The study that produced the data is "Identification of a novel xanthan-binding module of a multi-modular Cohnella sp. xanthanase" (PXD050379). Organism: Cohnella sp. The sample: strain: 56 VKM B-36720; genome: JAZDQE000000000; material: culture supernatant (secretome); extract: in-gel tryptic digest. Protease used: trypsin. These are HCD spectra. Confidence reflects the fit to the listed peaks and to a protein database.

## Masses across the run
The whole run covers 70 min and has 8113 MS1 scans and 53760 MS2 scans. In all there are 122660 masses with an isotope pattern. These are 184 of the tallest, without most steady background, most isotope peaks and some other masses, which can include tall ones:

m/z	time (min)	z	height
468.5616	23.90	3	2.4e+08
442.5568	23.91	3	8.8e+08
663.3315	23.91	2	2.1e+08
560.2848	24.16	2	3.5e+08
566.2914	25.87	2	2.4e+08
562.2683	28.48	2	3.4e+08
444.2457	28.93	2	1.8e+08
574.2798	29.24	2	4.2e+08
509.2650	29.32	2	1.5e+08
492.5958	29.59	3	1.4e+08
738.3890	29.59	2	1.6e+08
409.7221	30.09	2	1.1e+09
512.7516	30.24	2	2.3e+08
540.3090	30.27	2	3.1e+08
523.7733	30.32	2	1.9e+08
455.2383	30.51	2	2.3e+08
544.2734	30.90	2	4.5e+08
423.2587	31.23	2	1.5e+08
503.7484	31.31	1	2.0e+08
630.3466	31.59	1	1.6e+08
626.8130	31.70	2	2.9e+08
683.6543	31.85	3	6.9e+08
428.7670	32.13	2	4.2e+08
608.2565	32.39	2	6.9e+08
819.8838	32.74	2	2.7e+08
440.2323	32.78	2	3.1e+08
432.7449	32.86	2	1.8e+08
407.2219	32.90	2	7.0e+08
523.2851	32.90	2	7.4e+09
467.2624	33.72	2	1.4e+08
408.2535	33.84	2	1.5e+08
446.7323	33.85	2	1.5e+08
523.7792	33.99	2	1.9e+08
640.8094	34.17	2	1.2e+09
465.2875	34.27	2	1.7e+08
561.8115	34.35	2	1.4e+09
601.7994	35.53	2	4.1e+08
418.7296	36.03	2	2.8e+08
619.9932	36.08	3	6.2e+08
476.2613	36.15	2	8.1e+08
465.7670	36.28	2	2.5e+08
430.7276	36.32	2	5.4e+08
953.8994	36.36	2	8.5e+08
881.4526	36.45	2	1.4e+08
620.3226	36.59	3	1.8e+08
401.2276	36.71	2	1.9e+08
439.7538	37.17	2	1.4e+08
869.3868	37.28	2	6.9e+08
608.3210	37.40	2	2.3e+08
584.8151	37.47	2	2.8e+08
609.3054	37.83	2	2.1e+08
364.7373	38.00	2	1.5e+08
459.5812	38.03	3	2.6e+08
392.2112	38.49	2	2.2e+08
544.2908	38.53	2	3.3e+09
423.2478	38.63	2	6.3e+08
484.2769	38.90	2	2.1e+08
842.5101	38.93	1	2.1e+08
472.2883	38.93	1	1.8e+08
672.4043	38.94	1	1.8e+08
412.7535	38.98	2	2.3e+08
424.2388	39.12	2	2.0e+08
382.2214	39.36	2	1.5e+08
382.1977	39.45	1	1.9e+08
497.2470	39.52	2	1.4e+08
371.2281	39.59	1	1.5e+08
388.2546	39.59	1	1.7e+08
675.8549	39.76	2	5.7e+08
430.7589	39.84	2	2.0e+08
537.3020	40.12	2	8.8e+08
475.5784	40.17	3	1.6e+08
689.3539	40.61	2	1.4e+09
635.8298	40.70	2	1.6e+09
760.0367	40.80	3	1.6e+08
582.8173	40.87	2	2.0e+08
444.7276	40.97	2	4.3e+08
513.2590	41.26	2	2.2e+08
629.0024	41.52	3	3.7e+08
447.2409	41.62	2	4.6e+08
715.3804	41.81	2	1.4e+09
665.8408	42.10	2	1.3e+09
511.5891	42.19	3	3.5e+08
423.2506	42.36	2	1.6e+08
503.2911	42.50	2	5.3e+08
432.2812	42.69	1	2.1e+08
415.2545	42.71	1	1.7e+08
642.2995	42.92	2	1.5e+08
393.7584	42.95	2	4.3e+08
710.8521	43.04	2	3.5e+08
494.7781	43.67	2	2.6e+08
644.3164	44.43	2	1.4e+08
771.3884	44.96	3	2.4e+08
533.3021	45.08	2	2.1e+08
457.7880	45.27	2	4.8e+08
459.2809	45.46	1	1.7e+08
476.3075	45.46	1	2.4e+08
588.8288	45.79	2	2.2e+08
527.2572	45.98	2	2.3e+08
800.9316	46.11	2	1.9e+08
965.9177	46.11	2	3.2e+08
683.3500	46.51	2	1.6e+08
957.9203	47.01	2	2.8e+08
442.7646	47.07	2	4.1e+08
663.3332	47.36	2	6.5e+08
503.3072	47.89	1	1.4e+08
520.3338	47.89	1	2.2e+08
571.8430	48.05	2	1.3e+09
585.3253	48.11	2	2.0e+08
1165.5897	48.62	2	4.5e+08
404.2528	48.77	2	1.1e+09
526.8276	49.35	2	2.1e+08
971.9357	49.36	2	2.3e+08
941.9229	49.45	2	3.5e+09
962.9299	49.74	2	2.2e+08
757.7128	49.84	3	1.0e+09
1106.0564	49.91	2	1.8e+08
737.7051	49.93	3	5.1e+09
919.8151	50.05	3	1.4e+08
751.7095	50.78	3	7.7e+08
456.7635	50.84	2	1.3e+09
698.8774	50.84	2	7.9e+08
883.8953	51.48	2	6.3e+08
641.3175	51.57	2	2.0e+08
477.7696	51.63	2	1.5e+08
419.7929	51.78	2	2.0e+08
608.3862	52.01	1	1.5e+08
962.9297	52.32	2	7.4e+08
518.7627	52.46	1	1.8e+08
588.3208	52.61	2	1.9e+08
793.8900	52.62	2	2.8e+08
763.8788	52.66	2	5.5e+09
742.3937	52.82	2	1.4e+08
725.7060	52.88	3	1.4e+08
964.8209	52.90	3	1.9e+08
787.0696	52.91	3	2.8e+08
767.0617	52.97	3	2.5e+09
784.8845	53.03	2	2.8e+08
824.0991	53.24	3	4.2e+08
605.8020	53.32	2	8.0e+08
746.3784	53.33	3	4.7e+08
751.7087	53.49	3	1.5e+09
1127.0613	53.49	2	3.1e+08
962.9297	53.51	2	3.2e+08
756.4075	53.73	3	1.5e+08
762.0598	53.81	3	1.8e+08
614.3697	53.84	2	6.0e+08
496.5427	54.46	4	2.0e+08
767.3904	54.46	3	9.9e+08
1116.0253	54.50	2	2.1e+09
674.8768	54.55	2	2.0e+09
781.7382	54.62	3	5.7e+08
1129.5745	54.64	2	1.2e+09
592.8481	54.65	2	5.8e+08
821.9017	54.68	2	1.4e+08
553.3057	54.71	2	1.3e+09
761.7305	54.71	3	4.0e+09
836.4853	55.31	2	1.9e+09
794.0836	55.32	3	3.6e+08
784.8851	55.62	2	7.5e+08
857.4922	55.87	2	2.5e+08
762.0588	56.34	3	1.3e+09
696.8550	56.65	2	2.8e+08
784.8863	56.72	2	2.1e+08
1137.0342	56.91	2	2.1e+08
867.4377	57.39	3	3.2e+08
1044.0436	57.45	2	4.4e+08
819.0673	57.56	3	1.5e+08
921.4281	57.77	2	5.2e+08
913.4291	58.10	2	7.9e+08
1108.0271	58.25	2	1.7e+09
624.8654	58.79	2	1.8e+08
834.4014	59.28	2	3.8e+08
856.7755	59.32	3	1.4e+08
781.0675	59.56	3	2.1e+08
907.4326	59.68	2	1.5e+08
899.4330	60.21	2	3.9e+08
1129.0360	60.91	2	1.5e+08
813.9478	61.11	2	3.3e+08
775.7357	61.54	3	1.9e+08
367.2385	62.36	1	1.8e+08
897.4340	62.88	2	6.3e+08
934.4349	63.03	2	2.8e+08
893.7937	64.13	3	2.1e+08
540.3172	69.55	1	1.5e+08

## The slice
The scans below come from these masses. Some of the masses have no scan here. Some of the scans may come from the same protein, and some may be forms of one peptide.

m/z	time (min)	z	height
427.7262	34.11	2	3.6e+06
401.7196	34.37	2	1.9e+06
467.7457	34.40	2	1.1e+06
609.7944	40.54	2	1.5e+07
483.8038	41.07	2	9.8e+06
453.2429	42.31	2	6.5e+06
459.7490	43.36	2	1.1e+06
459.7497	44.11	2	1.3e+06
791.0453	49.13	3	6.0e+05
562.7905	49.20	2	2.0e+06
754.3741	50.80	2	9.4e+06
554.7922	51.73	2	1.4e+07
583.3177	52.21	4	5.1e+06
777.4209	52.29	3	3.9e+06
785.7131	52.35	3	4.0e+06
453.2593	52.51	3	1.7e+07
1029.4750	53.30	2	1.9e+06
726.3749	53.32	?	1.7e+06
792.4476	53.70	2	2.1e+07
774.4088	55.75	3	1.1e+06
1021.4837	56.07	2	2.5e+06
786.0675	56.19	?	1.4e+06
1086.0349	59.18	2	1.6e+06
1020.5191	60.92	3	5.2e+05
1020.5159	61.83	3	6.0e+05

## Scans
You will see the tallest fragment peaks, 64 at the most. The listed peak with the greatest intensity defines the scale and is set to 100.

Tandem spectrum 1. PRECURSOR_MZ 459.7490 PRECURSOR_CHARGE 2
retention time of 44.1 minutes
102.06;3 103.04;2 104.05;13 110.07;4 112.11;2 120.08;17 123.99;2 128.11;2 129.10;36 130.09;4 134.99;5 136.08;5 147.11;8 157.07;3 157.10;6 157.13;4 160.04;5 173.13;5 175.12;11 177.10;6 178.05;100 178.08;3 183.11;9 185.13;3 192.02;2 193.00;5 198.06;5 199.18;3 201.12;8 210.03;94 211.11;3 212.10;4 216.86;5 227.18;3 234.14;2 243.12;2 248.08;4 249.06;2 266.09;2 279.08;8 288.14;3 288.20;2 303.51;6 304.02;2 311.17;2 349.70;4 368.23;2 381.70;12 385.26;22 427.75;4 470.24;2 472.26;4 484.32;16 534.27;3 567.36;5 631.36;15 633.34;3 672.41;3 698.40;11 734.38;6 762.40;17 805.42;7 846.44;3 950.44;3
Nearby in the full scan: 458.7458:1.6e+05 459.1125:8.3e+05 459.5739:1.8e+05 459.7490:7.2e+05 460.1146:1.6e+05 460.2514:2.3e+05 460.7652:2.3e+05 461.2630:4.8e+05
Proposed peptides:
1) GVMM(+15.99)VPLR	high
Fragment annotation:
129.10 → a2
385.26 → y3
762.40 → y6
484.32 → y4
631.36 → y5
104.05 → imm(M)
381.70 → y6²⁺
698.40 → y6-CH4SO
175.12 → y1
157.10 → b2
567.36 → y5-CH4SO
427.75 → parent-CH4SO²⁺
349.70 → y6-CH4SO²⁺
288.14 → b3
288.20 → y2
368.23 → y3-NH3

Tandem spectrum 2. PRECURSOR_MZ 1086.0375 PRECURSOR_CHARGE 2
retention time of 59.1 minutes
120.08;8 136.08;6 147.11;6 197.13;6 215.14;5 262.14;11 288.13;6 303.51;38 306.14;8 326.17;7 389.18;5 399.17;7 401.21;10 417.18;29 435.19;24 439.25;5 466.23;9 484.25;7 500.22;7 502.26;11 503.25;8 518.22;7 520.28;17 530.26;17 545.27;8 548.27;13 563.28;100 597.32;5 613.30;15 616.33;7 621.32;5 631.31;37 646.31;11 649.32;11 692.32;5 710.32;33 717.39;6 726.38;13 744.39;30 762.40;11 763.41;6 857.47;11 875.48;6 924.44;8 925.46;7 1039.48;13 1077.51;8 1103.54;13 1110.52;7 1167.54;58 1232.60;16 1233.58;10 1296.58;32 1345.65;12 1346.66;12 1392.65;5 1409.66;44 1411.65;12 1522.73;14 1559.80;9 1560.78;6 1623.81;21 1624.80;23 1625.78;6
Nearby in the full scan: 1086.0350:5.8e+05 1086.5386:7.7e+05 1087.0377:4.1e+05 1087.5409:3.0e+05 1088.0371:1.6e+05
Proposed peptides:
1) FGTEITILEGADTIM(+15.99)PGFDK	high
Fragment annotation:
563.28 → y5
1167.54 → y11
1409.66 → y13
631.31 → b6-H2O
710.32 → y6
1296.58 → y12
744.39 → b7-H2O
417.18 → b4-H2O
435.19 → b4
1624.80 → y15 isotope
1623.81 → y15
530.26 → b5-H2O
520.28 → a5
1522.73 → y14
1103.54 → y11-CH4SO
548.27 → b5
1039.48 → y9
762.40 → b7
649.32 → b6
646.31 → y6-CH4SO
857.47 → b8-H2O
262.14 → y2
466.23 → y4
1559.80 → y15-CH4SO
120.08 → imm(F)
545.27 → y5-H2O
1077.51 → parent-NH3²⁺
306.14 → b3
924.44 → y8
1110.52 → y10
147.11 → y1
197.13 → int. IT-H2O
875.48 → b8
1392.65 → y13-NH3
621.32 → a6
215.14 → int. IT
692.32 → y6-H2O

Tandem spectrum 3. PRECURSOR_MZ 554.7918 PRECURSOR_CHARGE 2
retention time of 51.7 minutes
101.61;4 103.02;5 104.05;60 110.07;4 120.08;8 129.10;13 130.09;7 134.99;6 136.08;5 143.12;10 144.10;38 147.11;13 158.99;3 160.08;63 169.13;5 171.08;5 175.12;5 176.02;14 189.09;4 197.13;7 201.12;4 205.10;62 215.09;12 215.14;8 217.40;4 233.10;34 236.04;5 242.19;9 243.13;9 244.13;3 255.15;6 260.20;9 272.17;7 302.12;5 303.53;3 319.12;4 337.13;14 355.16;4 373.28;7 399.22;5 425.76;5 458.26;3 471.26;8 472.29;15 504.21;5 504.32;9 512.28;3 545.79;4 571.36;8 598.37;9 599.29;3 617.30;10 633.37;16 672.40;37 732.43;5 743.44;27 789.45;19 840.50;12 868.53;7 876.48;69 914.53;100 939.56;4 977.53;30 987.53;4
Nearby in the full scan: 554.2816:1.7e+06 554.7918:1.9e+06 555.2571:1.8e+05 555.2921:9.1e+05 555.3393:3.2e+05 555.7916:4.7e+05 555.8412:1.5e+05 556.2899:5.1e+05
Proposed peptides:
1) MTSGVEMLLK	high
Fragment annotation:
876.48 → y8
205.10 → a2
104.05 → imm(M)
233.10 → b2
977.53 → y9
789.45 → y7
633.37 → y5
147.11 → y1
129.10 → y1-H2O
215.09 → b2-H2O
504.32 → y4
242.19 → y2-H2O
260.20 → y2
130.09 → y1-NH3
373.28 → y3
302.12 → b3-H2O
732.43 → y6
545.79 → parent-H2O²⁺

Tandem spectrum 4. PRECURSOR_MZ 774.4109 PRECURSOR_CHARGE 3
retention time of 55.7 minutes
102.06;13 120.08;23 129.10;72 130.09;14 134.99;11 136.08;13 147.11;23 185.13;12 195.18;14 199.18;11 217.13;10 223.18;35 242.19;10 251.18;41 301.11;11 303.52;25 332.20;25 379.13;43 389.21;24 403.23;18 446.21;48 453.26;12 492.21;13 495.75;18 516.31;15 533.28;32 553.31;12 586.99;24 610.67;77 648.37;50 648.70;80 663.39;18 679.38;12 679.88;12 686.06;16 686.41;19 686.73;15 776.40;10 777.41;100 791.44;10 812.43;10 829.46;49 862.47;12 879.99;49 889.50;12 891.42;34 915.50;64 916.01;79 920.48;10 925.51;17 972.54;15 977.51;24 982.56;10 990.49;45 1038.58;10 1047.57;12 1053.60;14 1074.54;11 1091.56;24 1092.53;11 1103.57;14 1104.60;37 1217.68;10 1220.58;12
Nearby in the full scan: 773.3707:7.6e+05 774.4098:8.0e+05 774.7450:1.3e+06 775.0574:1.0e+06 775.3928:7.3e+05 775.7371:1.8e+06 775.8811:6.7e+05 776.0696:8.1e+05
Proposed peptides:
1) NC(+47.98)IIATGSRPIELKPFPFGGR	low
Fragment annotation:
777.41 → y7
648.70 → y18³⁺ isotope
916.01 → y17²⁺ isotope
915.50 → y17²⁺
648.37 → y18³⁺
879.99 → y16²⁺
829.46 → y15²⁺
379.13 → b3
533.28 → y5
389.21 → y7²⁺
120.08 → imm(F)
686.06 → y19³⁺
492.21 → b4
102.06 → imm(E)
679.88 → y12²⁺ isotope
679.38 → y12²⁺
812.43 → b15-H2O²⁺

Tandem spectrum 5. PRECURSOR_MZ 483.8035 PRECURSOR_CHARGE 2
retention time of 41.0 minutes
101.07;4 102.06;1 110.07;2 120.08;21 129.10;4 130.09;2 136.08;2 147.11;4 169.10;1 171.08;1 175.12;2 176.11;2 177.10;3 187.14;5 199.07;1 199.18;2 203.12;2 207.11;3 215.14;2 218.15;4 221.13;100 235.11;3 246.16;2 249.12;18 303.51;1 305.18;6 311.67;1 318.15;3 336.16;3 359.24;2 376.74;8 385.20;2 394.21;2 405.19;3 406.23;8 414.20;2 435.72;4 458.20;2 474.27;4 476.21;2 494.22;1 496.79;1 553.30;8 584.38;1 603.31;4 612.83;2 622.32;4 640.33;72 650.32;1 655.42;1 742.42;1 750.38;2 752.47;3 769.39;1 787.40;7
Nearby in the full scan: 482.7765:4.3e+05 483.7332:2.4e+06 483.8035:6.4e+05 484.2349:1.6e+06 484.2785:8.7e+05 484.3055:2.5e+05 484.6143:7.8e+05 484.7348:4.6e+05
Proposed peptides:
1) TLPAAPVAVK	fairly high
Fragment annotation:
376.74 → y8²⁺
187.14 → a2
147.11 → y1
129.10 → y1-H2O
752.47 → y8
130.09 → y1-NH3
215.14 → b2
584.38 → y6
655.42 → y7

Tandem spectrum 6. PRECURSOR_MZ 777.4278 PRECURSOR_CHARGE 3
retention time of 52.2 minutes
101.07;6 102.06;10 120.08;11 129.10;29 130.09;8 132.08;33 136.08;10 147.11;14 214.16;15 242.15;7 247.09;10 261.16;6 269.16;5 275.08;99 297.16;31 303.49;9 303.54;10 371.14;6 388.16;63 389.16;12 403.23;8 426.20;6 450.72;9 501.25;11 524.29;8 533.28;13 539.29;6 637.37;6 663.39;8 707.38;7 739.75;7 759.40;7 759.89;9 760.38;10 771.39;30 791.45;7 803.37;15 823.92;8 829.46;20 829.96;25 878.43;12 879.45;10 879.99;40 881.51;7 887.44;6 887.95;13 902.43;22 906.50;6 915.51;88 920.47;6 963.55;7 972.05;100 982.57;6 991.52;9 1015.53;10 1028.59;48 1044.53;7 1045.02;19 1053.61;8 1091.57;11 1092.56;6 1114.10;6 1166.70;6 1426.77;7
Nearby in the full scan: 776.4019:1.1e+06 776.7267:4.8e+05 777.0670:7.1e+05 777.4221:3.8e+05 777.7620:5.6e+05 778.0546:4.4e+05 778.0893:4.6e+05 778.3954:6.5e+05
Proposed peptides:
1) NC(+57.02)IIATGSRPIELKPFPFGGR	fairly high
Fragment annotation:
972.05 → y18²⁺
275.08 → b2
915.51 → y17²⁺
388.16 → b3
1028.59 → y19²⁺
879.99 → y16²⁺
829.96 → y15²⁺ isotope
829.46 → y15²⁺
533.28 → y5
501.25 → b4
120.08 → imm(F)
102.06 → imm(E)
760.38 → y7-NH3
247.09 → a2
371.14 → b3-NH3
906.50 → y17-H2O²⁺

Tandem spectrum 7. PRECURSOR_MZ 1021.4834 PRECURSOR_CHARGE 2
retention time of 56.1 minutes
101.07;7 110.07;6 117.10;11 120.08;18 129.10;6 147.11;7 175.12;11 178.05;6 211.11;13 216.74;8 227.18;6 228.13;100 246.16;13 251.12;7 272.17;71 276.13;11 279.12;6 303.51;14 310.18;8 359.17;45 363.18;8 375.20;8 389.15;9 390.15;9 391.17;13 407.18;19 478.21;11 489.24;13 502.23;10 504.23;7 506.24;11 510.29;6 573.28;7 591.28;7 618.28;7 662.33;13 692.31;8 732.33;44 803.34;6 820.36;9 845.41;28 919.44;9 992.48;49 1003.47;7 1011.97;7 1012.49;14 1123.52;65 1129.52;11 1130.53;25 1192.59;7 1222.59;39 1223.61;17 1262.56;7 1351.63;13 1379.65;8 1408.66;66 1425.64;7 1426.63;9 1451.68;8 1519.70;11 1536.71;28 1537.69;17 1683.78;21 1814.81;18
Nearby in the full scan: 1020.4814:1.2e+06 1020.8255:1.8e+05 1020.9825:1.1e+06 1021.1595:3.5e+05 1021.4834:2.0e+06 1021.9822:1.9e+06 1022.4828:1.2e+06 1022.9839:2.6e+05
Proposed peptides:
1) VQMFQGEVMFINENEAR	high
Fragment annotation:
228.13 → b2
1408.66 → y12
1123.52 → y9
992.48 → y8
359.17 → b3
732.33 → y6
1222.59 → y10
1536.71 → y13
845.41 → y7
1683.78 → y14
407.18 → int. QMF
120.08 → imm(F)
1814.81 → y15
246.16 → y2
211.11 → b2-NH3
1351.63 → y11
489.24 → y4
506.24 → b4
175.12 → y1
276.13 → int. FQ
820.36 → b7
919.44 → b8
375.20 → y3
251.12 → int. MF-CO
618.28 → y5
101.07 → imm(Q)
803.34 → b7-NH3
279.12 → int. MF

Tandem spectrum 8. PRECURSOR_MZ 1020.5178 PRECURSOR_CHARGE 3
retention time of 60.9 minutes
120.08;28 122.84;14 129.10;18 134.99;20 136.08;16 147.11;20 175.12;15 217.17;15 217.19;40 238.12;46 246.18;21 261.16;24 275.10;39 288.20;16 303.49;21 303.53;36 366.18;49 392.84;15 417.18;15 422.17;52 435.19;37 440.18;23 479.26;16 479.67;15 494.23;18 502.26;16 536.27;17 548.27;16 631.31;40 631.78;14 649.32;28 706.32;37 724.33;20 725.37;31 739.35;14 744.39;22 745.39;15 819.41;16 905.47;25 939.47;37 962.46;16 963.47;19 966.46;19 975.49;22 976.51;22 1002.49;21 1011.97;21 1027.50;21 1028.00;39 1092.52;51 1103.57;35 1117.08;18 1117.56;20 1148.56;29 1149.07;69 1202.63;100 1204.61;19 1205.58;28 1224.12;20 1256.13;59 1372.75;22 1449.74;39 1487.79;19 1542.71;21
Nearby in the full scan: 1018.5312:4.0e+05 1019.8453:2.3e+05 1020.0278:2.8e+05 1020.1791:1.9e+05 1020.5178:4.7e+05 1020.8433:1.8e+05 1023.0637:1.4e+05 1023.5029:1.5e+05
Proposed peptides:
1) FGTEITILEGADTIM(+15.99)PGFDKDMSNLVVK selected as M+2	fairly high
Fragment annotation:
631.31 → b6-H2O
1028.00 → y19²⁺ isotope
1449.74 → y13
435.19 → b4
725.37 → y13²⁺
1148.56 → y21²⁺
120.08 → imm(F)
649.32 → b6
905.47 → y8
744.39 → b7-H2O
1027.50 → y19²⁺
246.18 → y2
147.11 → y1
963.47 → y17²⁺
129.10 → y1-H2O
548.27 → b5
417.18 → b4-H2O

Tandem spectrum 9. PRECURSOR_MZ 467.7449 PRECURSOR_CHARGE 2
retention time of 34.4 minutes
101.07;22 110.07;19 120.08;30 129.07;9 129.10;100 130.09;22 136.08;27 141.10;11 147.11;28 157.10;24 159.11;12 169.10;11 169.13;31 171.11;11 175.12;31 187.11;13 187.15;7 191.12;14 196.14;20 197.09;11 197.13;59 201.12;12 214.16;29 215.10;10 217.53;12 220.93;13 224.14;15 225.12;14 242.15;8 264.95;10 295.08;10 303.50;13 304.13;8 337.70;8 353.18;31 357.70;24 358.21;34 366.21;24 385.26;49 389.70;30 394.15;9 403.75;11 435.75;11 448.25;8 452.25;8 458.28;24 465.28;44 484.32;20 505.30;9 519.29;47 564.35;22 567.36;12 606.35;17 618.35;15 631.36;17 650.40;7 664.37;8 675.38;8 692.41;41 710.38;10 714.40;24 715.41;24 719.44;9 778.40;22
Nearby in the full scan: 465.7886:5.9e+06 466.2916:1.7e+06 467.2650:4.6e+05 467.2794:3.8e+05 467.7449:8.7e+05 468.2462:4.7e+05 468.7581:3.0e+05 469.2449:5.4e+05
Compared with scan 1, the neutral mass is about 15.99 Da heavier. Recurring here: scan 1's b2, y1, y3, y4 and y5. Shifted by that mass, divided by the ion's charge: that scan's b3 to 304.13, y6 to 778.40, y6²⁺ to 389.70.
Proposed peptides:
1) GVM(+15.99)M(+15.99)VPLR	fairly high
Fragment annotation:
129.10 → a2
385.26 → y3
175.12 → y1
389.70 → y6²⁺
357.70 → y6-CH4SO²⁺
157.10 → b2
714.40 → y6-CH4SO
778.40 → y6
484.32 → y4
631.36 → y5
567.36 → y5-CH4SO
435.75 → parent-CH4SO²⁺
394.15 → int. VM(+15.99)M(+15.99)
304.13 → b3

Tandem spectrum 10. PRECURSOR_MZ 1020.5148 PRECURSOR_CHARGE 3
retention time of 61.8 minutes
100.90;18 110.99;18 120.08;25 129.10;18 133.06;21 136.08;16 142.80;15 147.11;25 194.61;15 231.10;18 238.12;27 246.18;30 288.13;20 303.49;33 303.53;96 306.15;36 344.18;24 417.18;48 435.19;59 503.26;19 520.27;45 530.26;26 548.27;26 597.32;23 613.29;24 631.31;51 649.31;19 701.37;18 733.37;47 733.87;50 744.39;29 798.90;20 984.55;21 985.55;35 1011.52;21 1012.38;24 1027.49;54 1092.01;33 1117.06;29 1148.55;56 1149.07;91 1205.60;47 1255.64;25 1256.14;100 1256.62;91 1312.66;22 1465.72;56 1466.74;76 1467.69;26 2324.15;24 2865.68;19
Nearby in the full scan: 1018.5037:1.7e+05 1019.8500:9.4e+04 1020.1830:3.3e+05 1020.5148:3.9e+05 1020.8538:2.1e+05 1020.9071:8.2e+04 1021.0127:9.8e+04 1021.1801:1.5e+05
Proposed peptides:
1) FGTEITILEGADTIMPGFDKDM(+15.99)SNLVVK selected as M+2	medium
2) FGTEITILEGADTIMP(+15.99)GFDKDMSNLVVK selected as M+2	very low
The fragments leave the site open.
Fragment annotation (top candidate):
1256.14 → y23²⁺ isotope
435.19 → b4
1465.72 → y13
1148.55 → y21²⁺
1027.49 → y19²⁺
631.31 → b6-H2O
733.87 → y13²⁺ isotope
417.18 → b4-H2O
733.37 → y13²⁺
520.27 → a5
306.15 → b3
1092.01 → y20²⁺
246.18 → y2
744.39 → b7-H2O
548.27 → b5
530.26 → b5-H2O
120.08 → imm(F)
147.11 → y1
1255.64 → y23²⁺
344.18 → int. TEI
798.90 → y14²⁺
288.13 → b3-H2O
649.31 → b6
701.37 → y13-CH4SO²⁺
129.10 → y1-H2O

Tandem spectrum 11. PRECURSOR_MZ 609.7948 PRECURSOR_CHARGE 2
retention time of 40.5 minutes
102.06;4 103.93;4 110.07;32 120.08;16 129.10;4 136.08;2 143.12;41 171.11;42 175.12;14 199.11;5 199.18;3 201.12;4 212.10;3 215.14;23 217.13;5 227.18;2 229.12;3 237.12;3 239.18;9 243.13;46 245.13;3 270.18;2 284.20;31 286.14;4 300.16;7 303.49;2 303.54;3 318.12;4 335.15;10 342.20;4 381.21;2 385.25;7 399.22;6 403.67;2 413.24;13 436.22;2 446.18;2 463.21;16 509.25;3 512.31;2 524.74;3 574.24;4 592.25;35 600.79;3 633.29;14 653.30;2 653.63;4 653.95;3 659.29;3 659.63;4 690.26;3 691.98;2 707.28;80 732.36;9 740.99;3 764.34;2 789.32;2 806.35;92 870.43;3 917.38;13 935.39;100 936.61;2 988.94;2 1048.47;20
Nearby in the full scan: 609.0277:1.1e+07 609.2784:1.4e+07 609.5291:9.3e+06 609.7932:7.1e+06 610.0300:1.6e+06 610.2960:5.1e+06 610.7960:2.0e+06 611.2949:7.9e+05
Proposed peptides:
1) GLIEVDEQC(+57.02)R	high
Fragment annotation:
935.39 → y7
806.35 → y6
707.28 → y5
243.13 → int. IE
171.11 → b2
143.12 → a2
592.25 → y4
284.20 → b3
215.14 → int. IE-CO
1048.47 → y8
463.21 → y3
175.12 → y1
413.24 → b4
917.38 → y7-H2O
335.15 → y2
385.25 → a4
102.06 → imm(E)
201.12 → int. EV-CO
318.12 → y2-NH3
342.20 → int. IEV
574.24 → y4-H2O
690.26 → y5-NH3
199.18 → int. LI-CO
600.79 → parent-H2O²⁺
524.74 → y8²⁺
229.12 → int. EV
789.32 → y6-NH3
512.31 → b5
227.18 → int. LI
446.18 → y3-NH3
403.67 → y6²⁺

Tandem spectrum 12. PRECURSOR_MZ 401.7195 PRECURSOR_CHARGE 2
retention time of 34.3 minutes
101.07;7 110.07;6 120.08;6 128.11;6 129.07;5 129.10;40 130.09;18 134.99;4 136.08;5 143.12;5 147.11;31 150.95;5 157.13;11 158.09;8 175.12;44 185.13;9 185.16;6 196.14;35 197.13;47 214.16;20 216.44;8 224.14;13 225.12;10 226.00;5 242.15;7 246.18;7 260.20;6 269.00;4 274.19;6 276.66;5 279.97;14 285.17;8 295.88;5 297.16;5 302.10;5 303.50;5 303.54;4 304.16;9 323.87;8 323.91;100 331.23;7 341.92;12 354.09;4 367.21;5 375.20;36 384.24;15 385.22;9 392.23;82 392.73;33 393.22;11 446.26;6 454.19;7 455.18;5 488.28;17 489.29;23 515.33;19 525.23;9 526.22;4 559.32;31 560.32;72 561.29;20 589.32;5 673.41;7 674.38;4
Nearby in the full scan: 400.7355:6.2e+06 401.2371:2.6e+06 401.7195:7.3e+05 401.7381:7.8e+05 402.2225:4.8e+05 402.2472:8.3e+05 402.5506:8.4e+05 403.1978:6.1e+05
Proposed peptides:
1) QIDDALK	fairly high
Fragment annotation:
129.10 → y1-H2O
147.11 → y1
561.29 → y5
214.16 → a2
130.09 → y1-NH3
224.14 → b2-H2O
225.12 → b2-NH3
525.23 → b5-H2O
242.15 → b2
331.23 → y3
454.19 → b4-H2O
101.07 → a1
260.20 → y2
446.26 → y4
455.18 → b4-NH3
674.38 → y6

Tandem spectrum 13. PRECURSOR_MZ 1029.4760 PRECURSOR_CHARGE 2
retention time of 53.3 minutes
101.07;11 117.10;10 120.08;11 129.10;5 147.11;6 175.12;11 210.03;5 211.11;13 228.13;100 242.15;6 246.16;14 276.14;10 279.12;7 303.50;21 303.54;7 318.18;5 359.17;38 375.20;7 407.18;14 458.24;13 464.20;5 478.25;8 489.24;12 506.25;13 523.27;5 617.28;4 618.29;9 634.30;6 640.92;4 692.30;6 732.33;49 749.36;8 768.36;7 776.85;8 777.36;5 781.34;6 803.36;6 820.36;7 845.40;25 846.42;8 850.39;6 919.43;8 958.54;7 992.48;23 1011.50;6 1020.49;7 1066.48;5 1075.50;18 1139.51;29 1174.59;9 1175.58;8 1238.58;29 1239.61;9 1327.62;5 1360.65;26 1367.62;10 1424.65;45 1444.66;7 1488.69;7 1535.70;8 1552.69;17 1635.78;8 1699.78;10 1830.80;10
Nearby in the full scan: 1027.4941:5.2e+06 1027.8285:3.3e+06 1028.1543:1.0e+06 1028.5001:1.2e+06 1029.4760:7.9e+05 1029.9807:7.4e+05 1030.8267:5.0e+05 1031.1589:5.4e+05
Compared with scan 7, the neutral mass is about 15.99 Da heavier. Recurring here: scan 7's y1, y2, y3, y4, y5, y6, y7 and y8. Moved by the same mass: that scan's y9 to 1139.51, y10 to 1238.58, y11 to 1367.62, y12 to 1424.65, y13 to 1552.69.
Proposed peptides:
1) VQMFQGEVM(+15.99)FINENEAR	high
Fragment annotation:
228.13 → b2
732.33 → y6
1424.65 → y12
359.17 → b3
1139.51 → y9
1238.58 → y10
1360.65 → y12-CH4SO
845.40 → y7
992.48 → y8
1552.69 → y13
246.16 → y2
407.18 → int. QMF
506.25 → b4
211.11 → b2-NH3
489.24 → y4
175.12 → y1
101.07 → imm(Q)
120.08 → imm(F)
1699.78 → y14
276.14 → int. FQ
1367.62 → y11
1830.80 → y15
618.29 → y5
1635.78 → y14-CH4SO
919.43 → b8
478.25 → a4
776.85 → y13²⁺
1535.70 → y13-NH3
1020.49 → parent-H2O²⁺
375.20 → y3
768.36 → y13-NH3²⁺
820.36 → b7
279.12 → int. MF
634.30 → b5
850.39 → y14²⁺
464.20 → int. MFQG
1066.48 → b9
617.28 → b5-NH3

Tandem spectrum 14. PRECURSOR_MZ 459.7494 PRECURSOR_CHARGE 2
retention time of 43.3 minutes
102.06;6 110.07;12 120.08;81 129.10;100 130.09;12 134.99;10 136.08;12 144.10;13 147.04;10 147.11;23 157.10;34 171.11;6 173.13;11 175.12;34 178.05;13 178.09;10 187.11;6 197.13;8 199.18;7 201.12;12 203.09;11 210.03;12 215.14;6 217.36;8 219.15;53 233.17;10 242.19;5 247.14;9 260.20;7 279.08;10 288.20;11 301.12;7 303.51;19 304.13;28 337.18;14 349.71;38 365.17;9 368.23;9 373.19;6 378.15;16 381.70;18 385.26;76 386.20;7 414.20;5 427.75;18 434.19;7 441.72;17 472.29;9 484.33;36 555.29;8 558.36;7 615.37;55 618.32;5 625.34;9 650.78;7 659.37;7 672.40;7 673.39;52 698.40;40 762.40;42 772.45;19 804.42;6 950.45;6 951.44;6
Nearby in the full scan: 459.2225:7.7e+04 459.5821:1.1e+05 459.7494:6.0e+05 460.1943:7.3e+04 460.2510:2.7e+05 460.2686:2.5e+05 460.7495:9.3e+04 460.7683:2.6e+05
Same precursor as scan 1. A modification may sit on another residue here, which would move the fragments between the two sites. Recurring here: scan 1's b2, y1, y2, y3, y4, y6 and y6²⁺.
Proposed peptides:
1) GVM(+15.99)MVPLR	high
Fragment annotation:
129.10 → a2
385.26 → y3
615.37 → y5
762.40 → y6
698.40 → y6-CH4SO
349.71 → y6-CH4SO²⁺
484.33 → y4
175.12 → y1
157.10 → b2
304.13 → b3
381.70 → y6²⁺
427.75 → parent-CH4SO²⁺
378.15 → int. VM(+15.99)M
288.20 → y2
368.23 → y3-NH3
373.19 → y6-NH3²⁺

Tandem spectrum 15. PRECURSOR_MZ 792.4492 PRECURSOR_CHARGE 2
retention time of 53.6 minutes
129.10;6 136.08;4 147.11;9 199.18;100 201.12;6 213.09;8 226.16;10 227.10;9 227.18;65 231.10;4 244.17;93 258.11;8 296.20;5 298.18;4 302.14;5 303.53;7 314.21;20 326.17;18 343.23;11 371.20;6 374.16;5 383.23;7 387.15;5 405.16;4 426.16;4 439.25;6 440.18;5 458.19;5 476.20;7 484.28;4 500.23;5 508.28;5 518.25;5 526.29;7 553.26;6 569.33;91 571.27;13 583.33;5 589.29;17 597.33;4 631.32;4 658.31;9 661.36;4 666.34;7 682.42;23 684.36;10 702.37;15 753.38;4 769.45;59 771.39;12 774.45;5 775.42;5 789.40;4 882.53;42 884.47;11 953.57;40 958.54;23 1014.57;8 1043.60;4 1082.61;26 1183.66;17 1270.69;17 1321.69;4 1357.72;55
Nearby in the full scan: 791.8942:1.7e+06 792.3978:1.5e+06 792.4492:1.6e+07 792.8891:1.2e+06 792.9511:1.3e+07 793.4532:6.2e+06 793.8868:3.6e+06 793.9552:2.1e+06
Proposed peptides:
1) ILSSTEALSLPEVPK	high
Fragment annotation:
199.18 → a2
244.17 → y2
569.33 → y5
227.18 → b2
769.45 → y7
1357.72 → y13
882.53 → y8
953.57 → y9
1082.61 → y10
682.42 → y6
314.21 → b3
326.17 → int. PEV
1183.66 → y11
1270.69 → y12
702.37 → b7
343.23 → y3
884.47 → b9-H2O
226.16 → y2-H2O
684.36 → b7-H2O
227.10 → int. PE
147.11 → y1
213.09 → int. TE-H2O
383.23 → b4-H2O
201.12 → int. LS
439.25 → int. LPEV
129.10 → y1-H2O
296.20 → b3-H2O
302.14 → int. TEA
583.33 → y11-H2O²⁺
631.32 → b6
405.16 → int. SSTE
231.10 → int. TE
298.18 → int. SLP

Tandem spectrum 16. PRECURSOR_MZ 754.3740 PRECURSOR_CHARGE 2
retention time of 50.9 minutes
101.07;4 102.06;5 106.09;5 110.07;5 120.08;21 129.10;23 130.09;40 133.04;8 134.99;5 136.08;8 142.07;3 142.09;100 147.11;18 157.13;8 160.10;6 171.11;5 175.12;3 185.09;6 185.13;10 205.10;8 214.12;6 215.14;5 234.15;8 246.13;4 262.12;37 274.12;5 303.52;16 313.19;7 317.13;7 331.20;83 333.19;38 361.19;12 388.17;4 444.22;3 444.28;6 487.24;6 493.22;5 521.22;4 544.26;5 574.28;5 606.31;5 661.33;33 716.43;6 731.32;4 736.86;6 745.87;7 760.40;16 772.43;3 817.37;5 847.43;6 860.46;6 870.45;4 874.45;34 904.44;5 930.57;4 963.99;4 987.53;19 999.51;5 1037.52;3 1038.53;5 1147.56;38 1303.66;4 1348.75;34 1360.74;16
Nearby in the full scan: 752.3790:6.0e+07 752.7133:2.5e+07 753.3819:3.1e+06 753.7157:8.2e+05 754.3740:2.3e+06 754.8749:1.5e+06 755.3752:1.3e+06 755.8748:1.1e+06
Proposed peptides:
1) FGGVC(+57.02)LNVGC(+57.02)IPSK	high
Fragment annotation:
331.20 → y3
130.09 → y1-NH3
1147.56 → y10
333.19 → a4
262.12 → b3
874.45 → y8
661.33 → y6
129.10 → y1-H2O
120.08 → imm(F)
987.53 → y9
147.11 → y1
760.40 → y7
361.19 → b4
205.10 → b2
133.04 → imm(C(cam))
234.15 → y2
317.13 → int. GVC(+57.02)
745.87 → parent-NH3²⁺
313.19 → y3-H2O
185.09 → int. PS
214.12 → int. NV
444.28 → y4
487.24 → int. VC(+57.02)LN
904.44 → b9
493.22 → a5
574.28 → y10²⁺
274.12 → int. C(+57.02)L
246.13 → int. C(+57.02)L-CO
521.22 → b5
731.32 → b7-NH3
388.17 → int. C(+57.02)LN
1303.66 → y12

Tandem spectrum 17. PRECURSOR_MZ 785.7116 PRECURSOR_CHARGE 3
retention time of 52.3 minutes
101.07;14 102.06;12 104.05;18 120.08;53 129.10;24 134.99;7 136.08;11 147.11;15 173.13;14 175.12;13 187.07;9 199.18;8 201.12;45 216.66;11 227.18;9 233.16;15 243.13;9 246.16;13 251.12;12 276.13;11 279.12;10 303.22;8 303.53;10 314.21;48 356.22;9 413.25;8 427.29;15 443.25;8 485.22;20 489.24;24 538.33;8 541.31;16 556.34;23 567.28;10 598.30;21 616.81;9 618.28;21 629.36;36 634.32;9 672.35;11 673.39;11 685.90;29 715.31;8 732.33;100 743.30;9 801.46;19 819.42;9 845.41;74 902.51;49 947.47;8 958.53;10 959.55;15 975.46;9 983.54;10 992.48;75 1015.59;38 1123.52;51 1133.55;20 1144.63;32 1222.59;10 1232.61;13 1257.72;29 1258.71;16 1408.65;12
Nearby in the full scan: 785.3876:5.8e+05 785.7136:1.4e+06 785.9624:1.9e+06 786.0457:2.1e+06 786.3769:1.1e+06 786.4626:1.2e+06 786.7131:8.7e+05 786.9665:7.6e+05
Relative to scan 7, the neutral mass is about 313.16 Da heavier. Recurring here: that scan's y4, y5, y6, y7, y8, y9, y10 and y12. Moved by the same mass: scan 7's b4 to 819.42 (b7 here), b7 to 1133.55 (b10 here), b8 to 1232.61 (b11 here).
Proposed peptides:
1) ANKVQMFQGEVMFINENEAR	high
Fragment annotation:
732.33 → y6
992.48 → y8
845.41 → y7
120.08 → imm(F)
1123.52 → y9
489.24 → y4
618.28 → y5
1133.55 → b10
104.05 → imm(M)
541.31 → b5
101.07 → imm(Q)
1232.61 → b11
175.12 → y1
246.16 → y2
251.12 → int. MF-CO
1408.65 → y12
102.06 → imm(E)
672.35 → b6
276.13 → int. FQ
279.12 → int. MF
1222.59 → y10
567.28 → b10²⁺
819.42 → b7
187.07 → int. GE
975.46 → y8-NH3
616.81 → b11²⁺
715.31 → y6-NH3
413.25 → b4
947.47 → b8

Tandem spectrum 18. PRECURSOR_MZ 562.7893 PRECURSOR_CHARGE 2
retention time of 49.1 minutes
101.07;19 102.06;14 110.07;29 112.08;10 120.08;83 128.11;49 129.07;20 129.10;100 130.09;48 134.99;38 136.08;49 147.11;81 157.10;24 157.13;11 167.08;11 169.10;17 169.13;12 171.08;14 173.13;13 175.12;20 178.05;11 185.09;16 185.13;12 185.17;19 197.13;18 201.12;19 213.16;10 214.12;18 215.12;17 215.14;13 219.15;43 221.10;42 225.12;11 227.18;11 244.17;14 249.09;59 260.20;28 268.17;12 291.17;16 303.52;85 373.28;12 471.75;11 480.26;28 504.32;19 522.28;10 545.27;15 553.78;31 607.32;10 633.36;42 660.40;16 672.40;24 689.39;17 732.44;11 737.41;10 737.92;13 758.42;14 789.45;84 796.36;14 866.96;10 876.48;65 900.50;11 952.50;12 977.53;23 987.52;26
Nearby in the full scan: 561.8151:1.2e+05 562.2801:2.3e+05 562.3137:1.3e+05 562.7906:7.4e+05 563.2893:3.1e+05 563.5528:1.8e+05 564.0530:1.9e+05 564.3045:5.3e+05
Compared with scan 3, the neutral mass is about 16.00 Da heavier. Recurring here: scan 3's y2, y3, y4, y5, y6, y7, y8 and y9. Moved by the same mass: scan 3's b2 to 249.09.
Proposed peptides:
1) M(+15.99)TSGVEMLLK	high
Fragment annotation:
129.10 → y1-H2O
789.45 → y7
147.11 → y1
876.48 → y8
249.09 → b2
130.09 → y1-NH3
633.36 → y5
221.10 → a2
553.78 → parent-H2O²⁺
260.20 → y2
480.26 → y9-H2O²⁺
977.53 → y9
504.32 → y4
185.09 → b2-CH4SO
102.06 → imm(E)
373.28 → y3
732.44 → y6

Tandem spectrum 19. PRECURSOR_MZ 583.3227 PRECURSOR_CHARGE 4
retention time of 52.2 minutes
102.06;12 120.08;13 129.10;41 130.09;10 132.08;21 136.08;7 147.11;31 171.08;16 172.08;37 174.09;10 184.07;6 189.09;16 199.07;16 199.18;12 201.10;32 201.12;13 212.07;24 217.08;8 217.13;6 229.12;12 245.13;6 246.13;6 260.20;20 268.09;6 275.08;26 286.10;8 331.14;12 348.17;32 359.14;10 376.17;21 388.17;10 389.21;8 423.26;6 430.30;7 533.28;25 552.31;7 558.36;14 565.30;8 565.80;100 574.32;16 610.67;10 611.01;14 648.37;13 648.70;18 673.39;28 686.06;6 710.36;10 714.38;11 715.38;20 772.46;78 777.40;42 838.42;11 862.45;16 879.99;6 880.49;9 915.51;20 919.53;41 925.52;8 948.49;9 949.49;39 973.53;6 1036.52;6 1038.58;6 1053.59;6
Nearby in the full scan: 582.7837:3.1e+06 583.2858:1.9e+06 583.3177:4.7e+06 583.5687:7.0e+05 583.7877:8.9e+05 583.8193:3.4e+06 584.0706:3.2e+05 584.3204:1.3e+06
The same neutral mass as scan 6, at another charge and at about the same time. Shared peaks include scan 6's b2, b3, y5, y16²⁺ and y17²⁺.
Proposed peptides:
1) NC(+57.02)IIATGSRPIELKPFPFGGR	fairly high
Fragment annotation:
565.80 → y10-NH3²⁺
777.40 → y7
275.08 → b2
533.28 → y5
915.51 → y17²⁺
648.70 → y18³⁺ isotope
574.32 → y10²⁺
611.01 → y17³⁺ isotope
648.37 → y18³⁺
120.08 → imm(F)
102.06 → imm(E)
610.67 → y17³⁺
388.17 → b3
880.49 → y16²⁺ isotope
389.21 → y7²⁺
686.06 → y19³⁺
879.99 → y16²⁺

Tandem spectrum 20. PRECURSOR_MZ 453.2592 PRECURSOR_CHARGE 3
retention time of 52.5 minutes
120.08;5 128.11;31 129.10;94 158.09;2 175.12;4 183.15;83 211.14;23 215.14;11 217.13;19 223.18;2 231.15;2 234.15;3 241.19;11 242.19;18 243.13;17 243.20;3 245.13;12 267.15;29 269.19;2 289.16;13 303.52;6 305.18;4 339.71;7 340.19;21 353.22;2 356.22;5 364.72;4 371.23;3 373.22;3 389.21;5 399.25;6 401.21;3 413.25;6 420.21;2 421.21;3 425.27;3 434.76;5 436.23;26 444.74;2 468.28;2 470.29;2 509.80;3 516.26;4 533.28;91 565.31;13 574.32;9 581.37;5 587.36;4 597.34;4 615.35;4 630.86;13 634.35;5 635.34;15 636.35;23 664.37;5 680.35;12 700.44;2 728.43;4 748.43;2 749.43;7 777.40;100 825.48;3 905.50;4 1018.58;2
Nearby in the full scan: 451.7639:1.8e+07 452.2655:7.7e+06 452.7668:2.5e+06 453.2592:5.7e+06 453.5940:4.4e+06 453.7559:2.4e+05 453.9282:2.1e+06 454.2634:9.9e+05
Against scan 19, this peptide measures about 972.51 Da lighter. Recurring here: scan 19's y5, y7, y7²⁺ and y10²⁺.
Proposed peptides:
1) PIELKPFPFGGR	high
Fragment annotation:
777.40 → y7
533.28 → y5
183.15 → a2
267.15 → y5²⁺
436.23 → y4
211.14 → b2
340.19 → b3
217.13 → int. PF-CO
242.19 → int. LK
243.13 → int. IE
630.86 → y11²⁺
565.31 → y10-H2O²⁺
289.16 → y3
680.35 → y6
245.13 → int. PF
215.14 → int. IE-CO
574.32 → y10²⁺
339.71 → b6²⁺
413.25 → b7²⁺
389.21 → y7²⁺
581.37 → b5
356.22 → int. IEL
120.08 → imm(F)
175.12 → y1
516.26 → y5-NH3
905.50 → y8
509.80 → y9²⁺
825.48 → b7
373.22 → int. KPF
371.23 → int. ELK
468.28 → int. ELKP
444.74 → y8-NH3²⁺
1018.58 → y9
353.22 → int. ELK-H2O
158.09 → y1-NH3

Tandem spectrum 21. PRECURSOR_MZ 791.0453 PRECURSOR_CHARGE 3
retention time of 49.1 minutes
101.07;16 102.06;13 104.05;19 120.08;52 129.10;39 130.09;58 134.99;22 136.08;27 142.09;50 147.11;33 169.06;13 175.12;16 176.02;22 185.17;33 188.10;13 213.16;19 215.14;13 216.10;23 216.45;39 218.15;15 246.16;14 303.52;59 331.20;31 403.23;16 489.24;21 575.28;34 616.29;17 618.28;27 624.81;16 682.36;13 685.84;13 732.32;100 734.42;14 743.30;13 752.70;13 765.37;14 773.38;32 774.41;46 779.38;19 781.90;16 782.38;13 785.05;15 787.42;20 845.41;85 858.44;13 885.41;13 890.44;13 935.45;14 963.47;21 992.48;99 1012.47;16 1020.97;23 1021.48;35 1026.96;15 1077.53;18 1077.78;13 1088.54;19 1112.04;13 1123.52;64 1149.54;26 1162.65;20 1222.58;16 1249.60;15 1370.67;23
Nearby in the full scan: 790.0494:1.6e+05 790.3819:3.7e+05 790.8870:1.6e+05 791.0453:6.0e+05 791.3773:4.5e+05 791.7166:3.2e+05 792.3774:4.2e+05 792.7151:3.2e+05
Compared with scan 17, this peptide measures about 16.00 Da heavier. Shared peaks include that scan's y2, y4, y5, y6, y7, y8, y9 and y10. Shifted by that mass, divided by the ion's charge: that scan's b8 to 963.47, b10 to 1149.54, b10²⁺ to 575.28, b11²⁺ to 624.81.
Proposed peptides:
1) ANKVQM(+15.99)FQGEVMFINENEAR	high
Fragment annotation:
732.32 → y6
992.48 → y8
845.41 → y7
1123.52 → y9
120.08 → imm(F)
1021.48 → y17-NH3²⁺ isotope
575.28 → b10²⁺
618.28 → y5
1149.54 → b10
1020.97 → y17-NH3²⁺
963.47 → b8
489.24 → y4
104.05 → imm(M)
616.29 → b11-NH3²⁺
175.12 → y1
101.07 → imm(Q)
1222.58 → y10
624.81 → b11²⁺
785.05 → parent-H2O³⁺
246.16 → y2
102.06 → imm(E)
169.06 → b2-NH3
188.10 → y3²⁺

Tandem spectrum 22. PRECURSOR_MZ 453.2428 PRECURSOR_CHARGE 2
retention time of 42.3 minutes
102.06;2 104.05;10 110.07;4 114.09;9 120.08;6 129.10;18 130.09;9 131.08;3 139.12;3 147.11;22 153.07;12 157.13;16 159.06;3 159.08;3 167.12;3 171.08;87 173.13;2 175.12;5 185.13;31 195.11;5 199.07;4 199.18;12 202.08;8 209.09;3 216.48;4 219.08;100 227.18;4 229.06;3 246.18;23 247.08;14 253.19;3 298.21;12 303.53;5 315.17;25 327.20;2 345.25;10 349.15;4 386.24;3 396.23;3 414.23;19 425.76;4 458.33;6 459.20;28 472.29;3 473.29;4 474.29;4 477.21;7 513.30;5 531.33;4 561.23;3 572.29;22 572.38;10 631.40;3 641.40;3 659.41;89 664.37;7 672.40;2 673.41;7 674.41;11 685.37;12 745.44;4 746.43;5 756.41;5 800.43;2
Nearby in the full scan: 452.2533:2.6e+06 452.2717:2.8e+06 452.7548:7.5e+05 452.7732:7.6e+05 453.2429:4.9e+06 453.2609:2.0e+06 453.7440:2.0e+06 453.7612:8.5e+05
Proposed peptides:
1) DMSNLVVK	high
Fragment annotation:
219.08 → a2
659.41 → y6
315.17 → int. SNL
246.18 → y2
147.11 → y1
414.23 → int. SNLV
129.10 → y1-H2O
247.08 → b2
345.25 → y3
572.38 → y5
104.05 → imm(M)
130.09 → y1-NH3
458.33 → y4
561.23 → b5
229.06 → b2-H2O
641.40 → y6-H2O
327.20 → int. NLV

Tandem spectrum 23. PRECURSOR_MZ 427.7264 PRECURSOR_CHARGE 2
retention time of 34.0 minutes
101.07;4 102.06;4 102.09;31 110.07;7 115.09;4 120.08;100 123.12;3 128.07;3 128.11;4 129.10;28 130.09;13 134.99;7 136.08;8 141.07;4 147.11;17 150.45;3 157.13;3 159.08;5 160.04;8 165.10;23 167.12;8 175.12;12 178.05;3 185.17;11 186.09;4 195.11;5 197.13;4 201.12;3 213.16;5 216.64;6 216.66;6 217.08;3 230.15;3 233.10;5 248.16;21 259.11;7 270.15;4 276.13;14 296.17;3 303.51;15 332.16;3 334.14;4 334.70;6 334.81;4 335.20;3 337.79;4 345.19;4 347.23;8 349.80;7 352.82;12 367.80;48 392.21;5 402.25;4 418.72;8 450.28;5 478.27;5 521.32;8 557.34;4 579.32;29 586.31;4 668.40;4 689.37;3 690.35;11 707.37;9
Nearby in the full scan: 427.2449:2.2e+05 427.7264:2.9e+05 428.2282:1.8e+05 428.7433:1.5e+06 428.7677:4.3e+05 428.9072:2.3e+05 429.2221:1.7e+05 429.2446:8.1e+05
Proposed peptides:
1) FQTMVTK	high
Fragment annotation:
120.08 → imm(F)
579.32 → y5
129.10 → y1-H2O
248.16 → y2
147.11 → y1
276.13 → b2
130.09 → y1-NH3
690.35 → y6-NH3
707.37 → y6
347.23 → y3
418.72 → parent-H2O²⁺
259.11 → b2-NH3
233.10 → int. TM
478.27 → y4
345.19 → y6-H2O²⁺
101.07 → imm(Q)
689.37 → y6-H2O
332.16 → int. TMV
230.15 → y2-H2O
201.12 → int. VT

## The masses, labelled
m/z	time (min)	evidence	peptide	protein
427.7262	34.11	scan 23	FQTMVTK	Stalk domain-containing protein (A0ABT6TU81)
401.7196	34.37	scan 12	QIDDALK	Stalk domain-containing protein (A0ABT6TU81)
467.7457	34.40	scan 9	GVM(+15.99)M(+15.99)VPLR	Stalk domain-containing protein (A0ABT6TU81)
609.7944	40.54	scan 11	GLIEVDEQC(+57.02)R	a variant or close relative of lpdA
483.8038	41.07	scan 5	TLPAAPVAVK	Stalk domain-containing protein (A0ABT6TU81)
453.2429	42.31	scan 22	DMSNLVVK	lpdA
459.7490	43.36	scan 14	GVM(+15.99)MVPLR	Stalk domain-containing protein (A0ABT6TU81)
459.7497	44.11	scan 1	GVMM(+15.99)VPLR	Stalk domain-containing protein (A0ABT6TU81)
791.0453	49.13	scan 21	ANKVQM(+15.99)FQGEVMFINENEAR	lpdA
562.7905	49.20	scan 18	M(+15.99)TSGVEMLLK	lpdA
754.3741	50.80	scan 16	FGGVC(+57.02)LNVGC(+57.02)IPSK	lpdA
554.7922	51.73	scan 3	MTSGVEMLLK	lpdA
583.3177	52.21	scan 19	NC(+57.02)IIATGSRPIELKPFPFGGR	lpdA
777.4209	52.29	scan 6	NC(+57.02)IIATGSRPIELKPFPFGGR	lpdA
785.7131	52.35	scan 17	ANKVQMFQGEVMFINENEAR	lpdA
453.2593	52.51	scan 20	PIELKPFPFGGR	lpdA
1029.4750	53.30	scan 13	VQMFQGEVM(+15.99)FINENEAR	lpdA
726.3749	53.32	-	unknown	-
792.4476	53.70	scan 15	ILSSTEALSLPEVPK	lpdA
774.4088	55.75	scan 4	NC(+47.98)IIATGSRPIELKPFPFGGR (only a guess)	lpdA, if the peptide is right
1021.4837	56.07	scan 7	VQMFQGEVMFINENEAR	lpdA
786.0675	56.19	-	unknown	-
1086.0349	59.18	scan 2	FGTEITILEGADTIM(+15.99)PGFDK	lpdA
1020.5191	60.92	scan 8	FGTEITILEGADTIM(+15.99)PGFDKDMSNLVVK selected as M+2	lpdA
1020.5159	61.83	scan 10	FGTEITILEGADTIMPGFDKDM(+15.99)SNLVVK selected as M+2 (site uncertain)	lpdA

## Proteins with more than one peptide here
- Scans 1, 5, 9, 12, 14 and 23: 4 peptides of Stalk domain-containing protein (KB449_36155, A0ABT6TU81, Cohnella hashimotonis). These scans cover residues 123-140, 263-269 and 625-631 of its 637 residues.
- Scans 2, 3, 6, 7, 8, 10, 11, 13, 15, 16, 17, 18, 19, 20, 21 and 22: 11 peptides of Dihydrolipoyl dehydrogenase (lpdA, A0ABT6TFS5, Cohnella hashimotonis) or of its close relatives. Scan 4 may belong here too.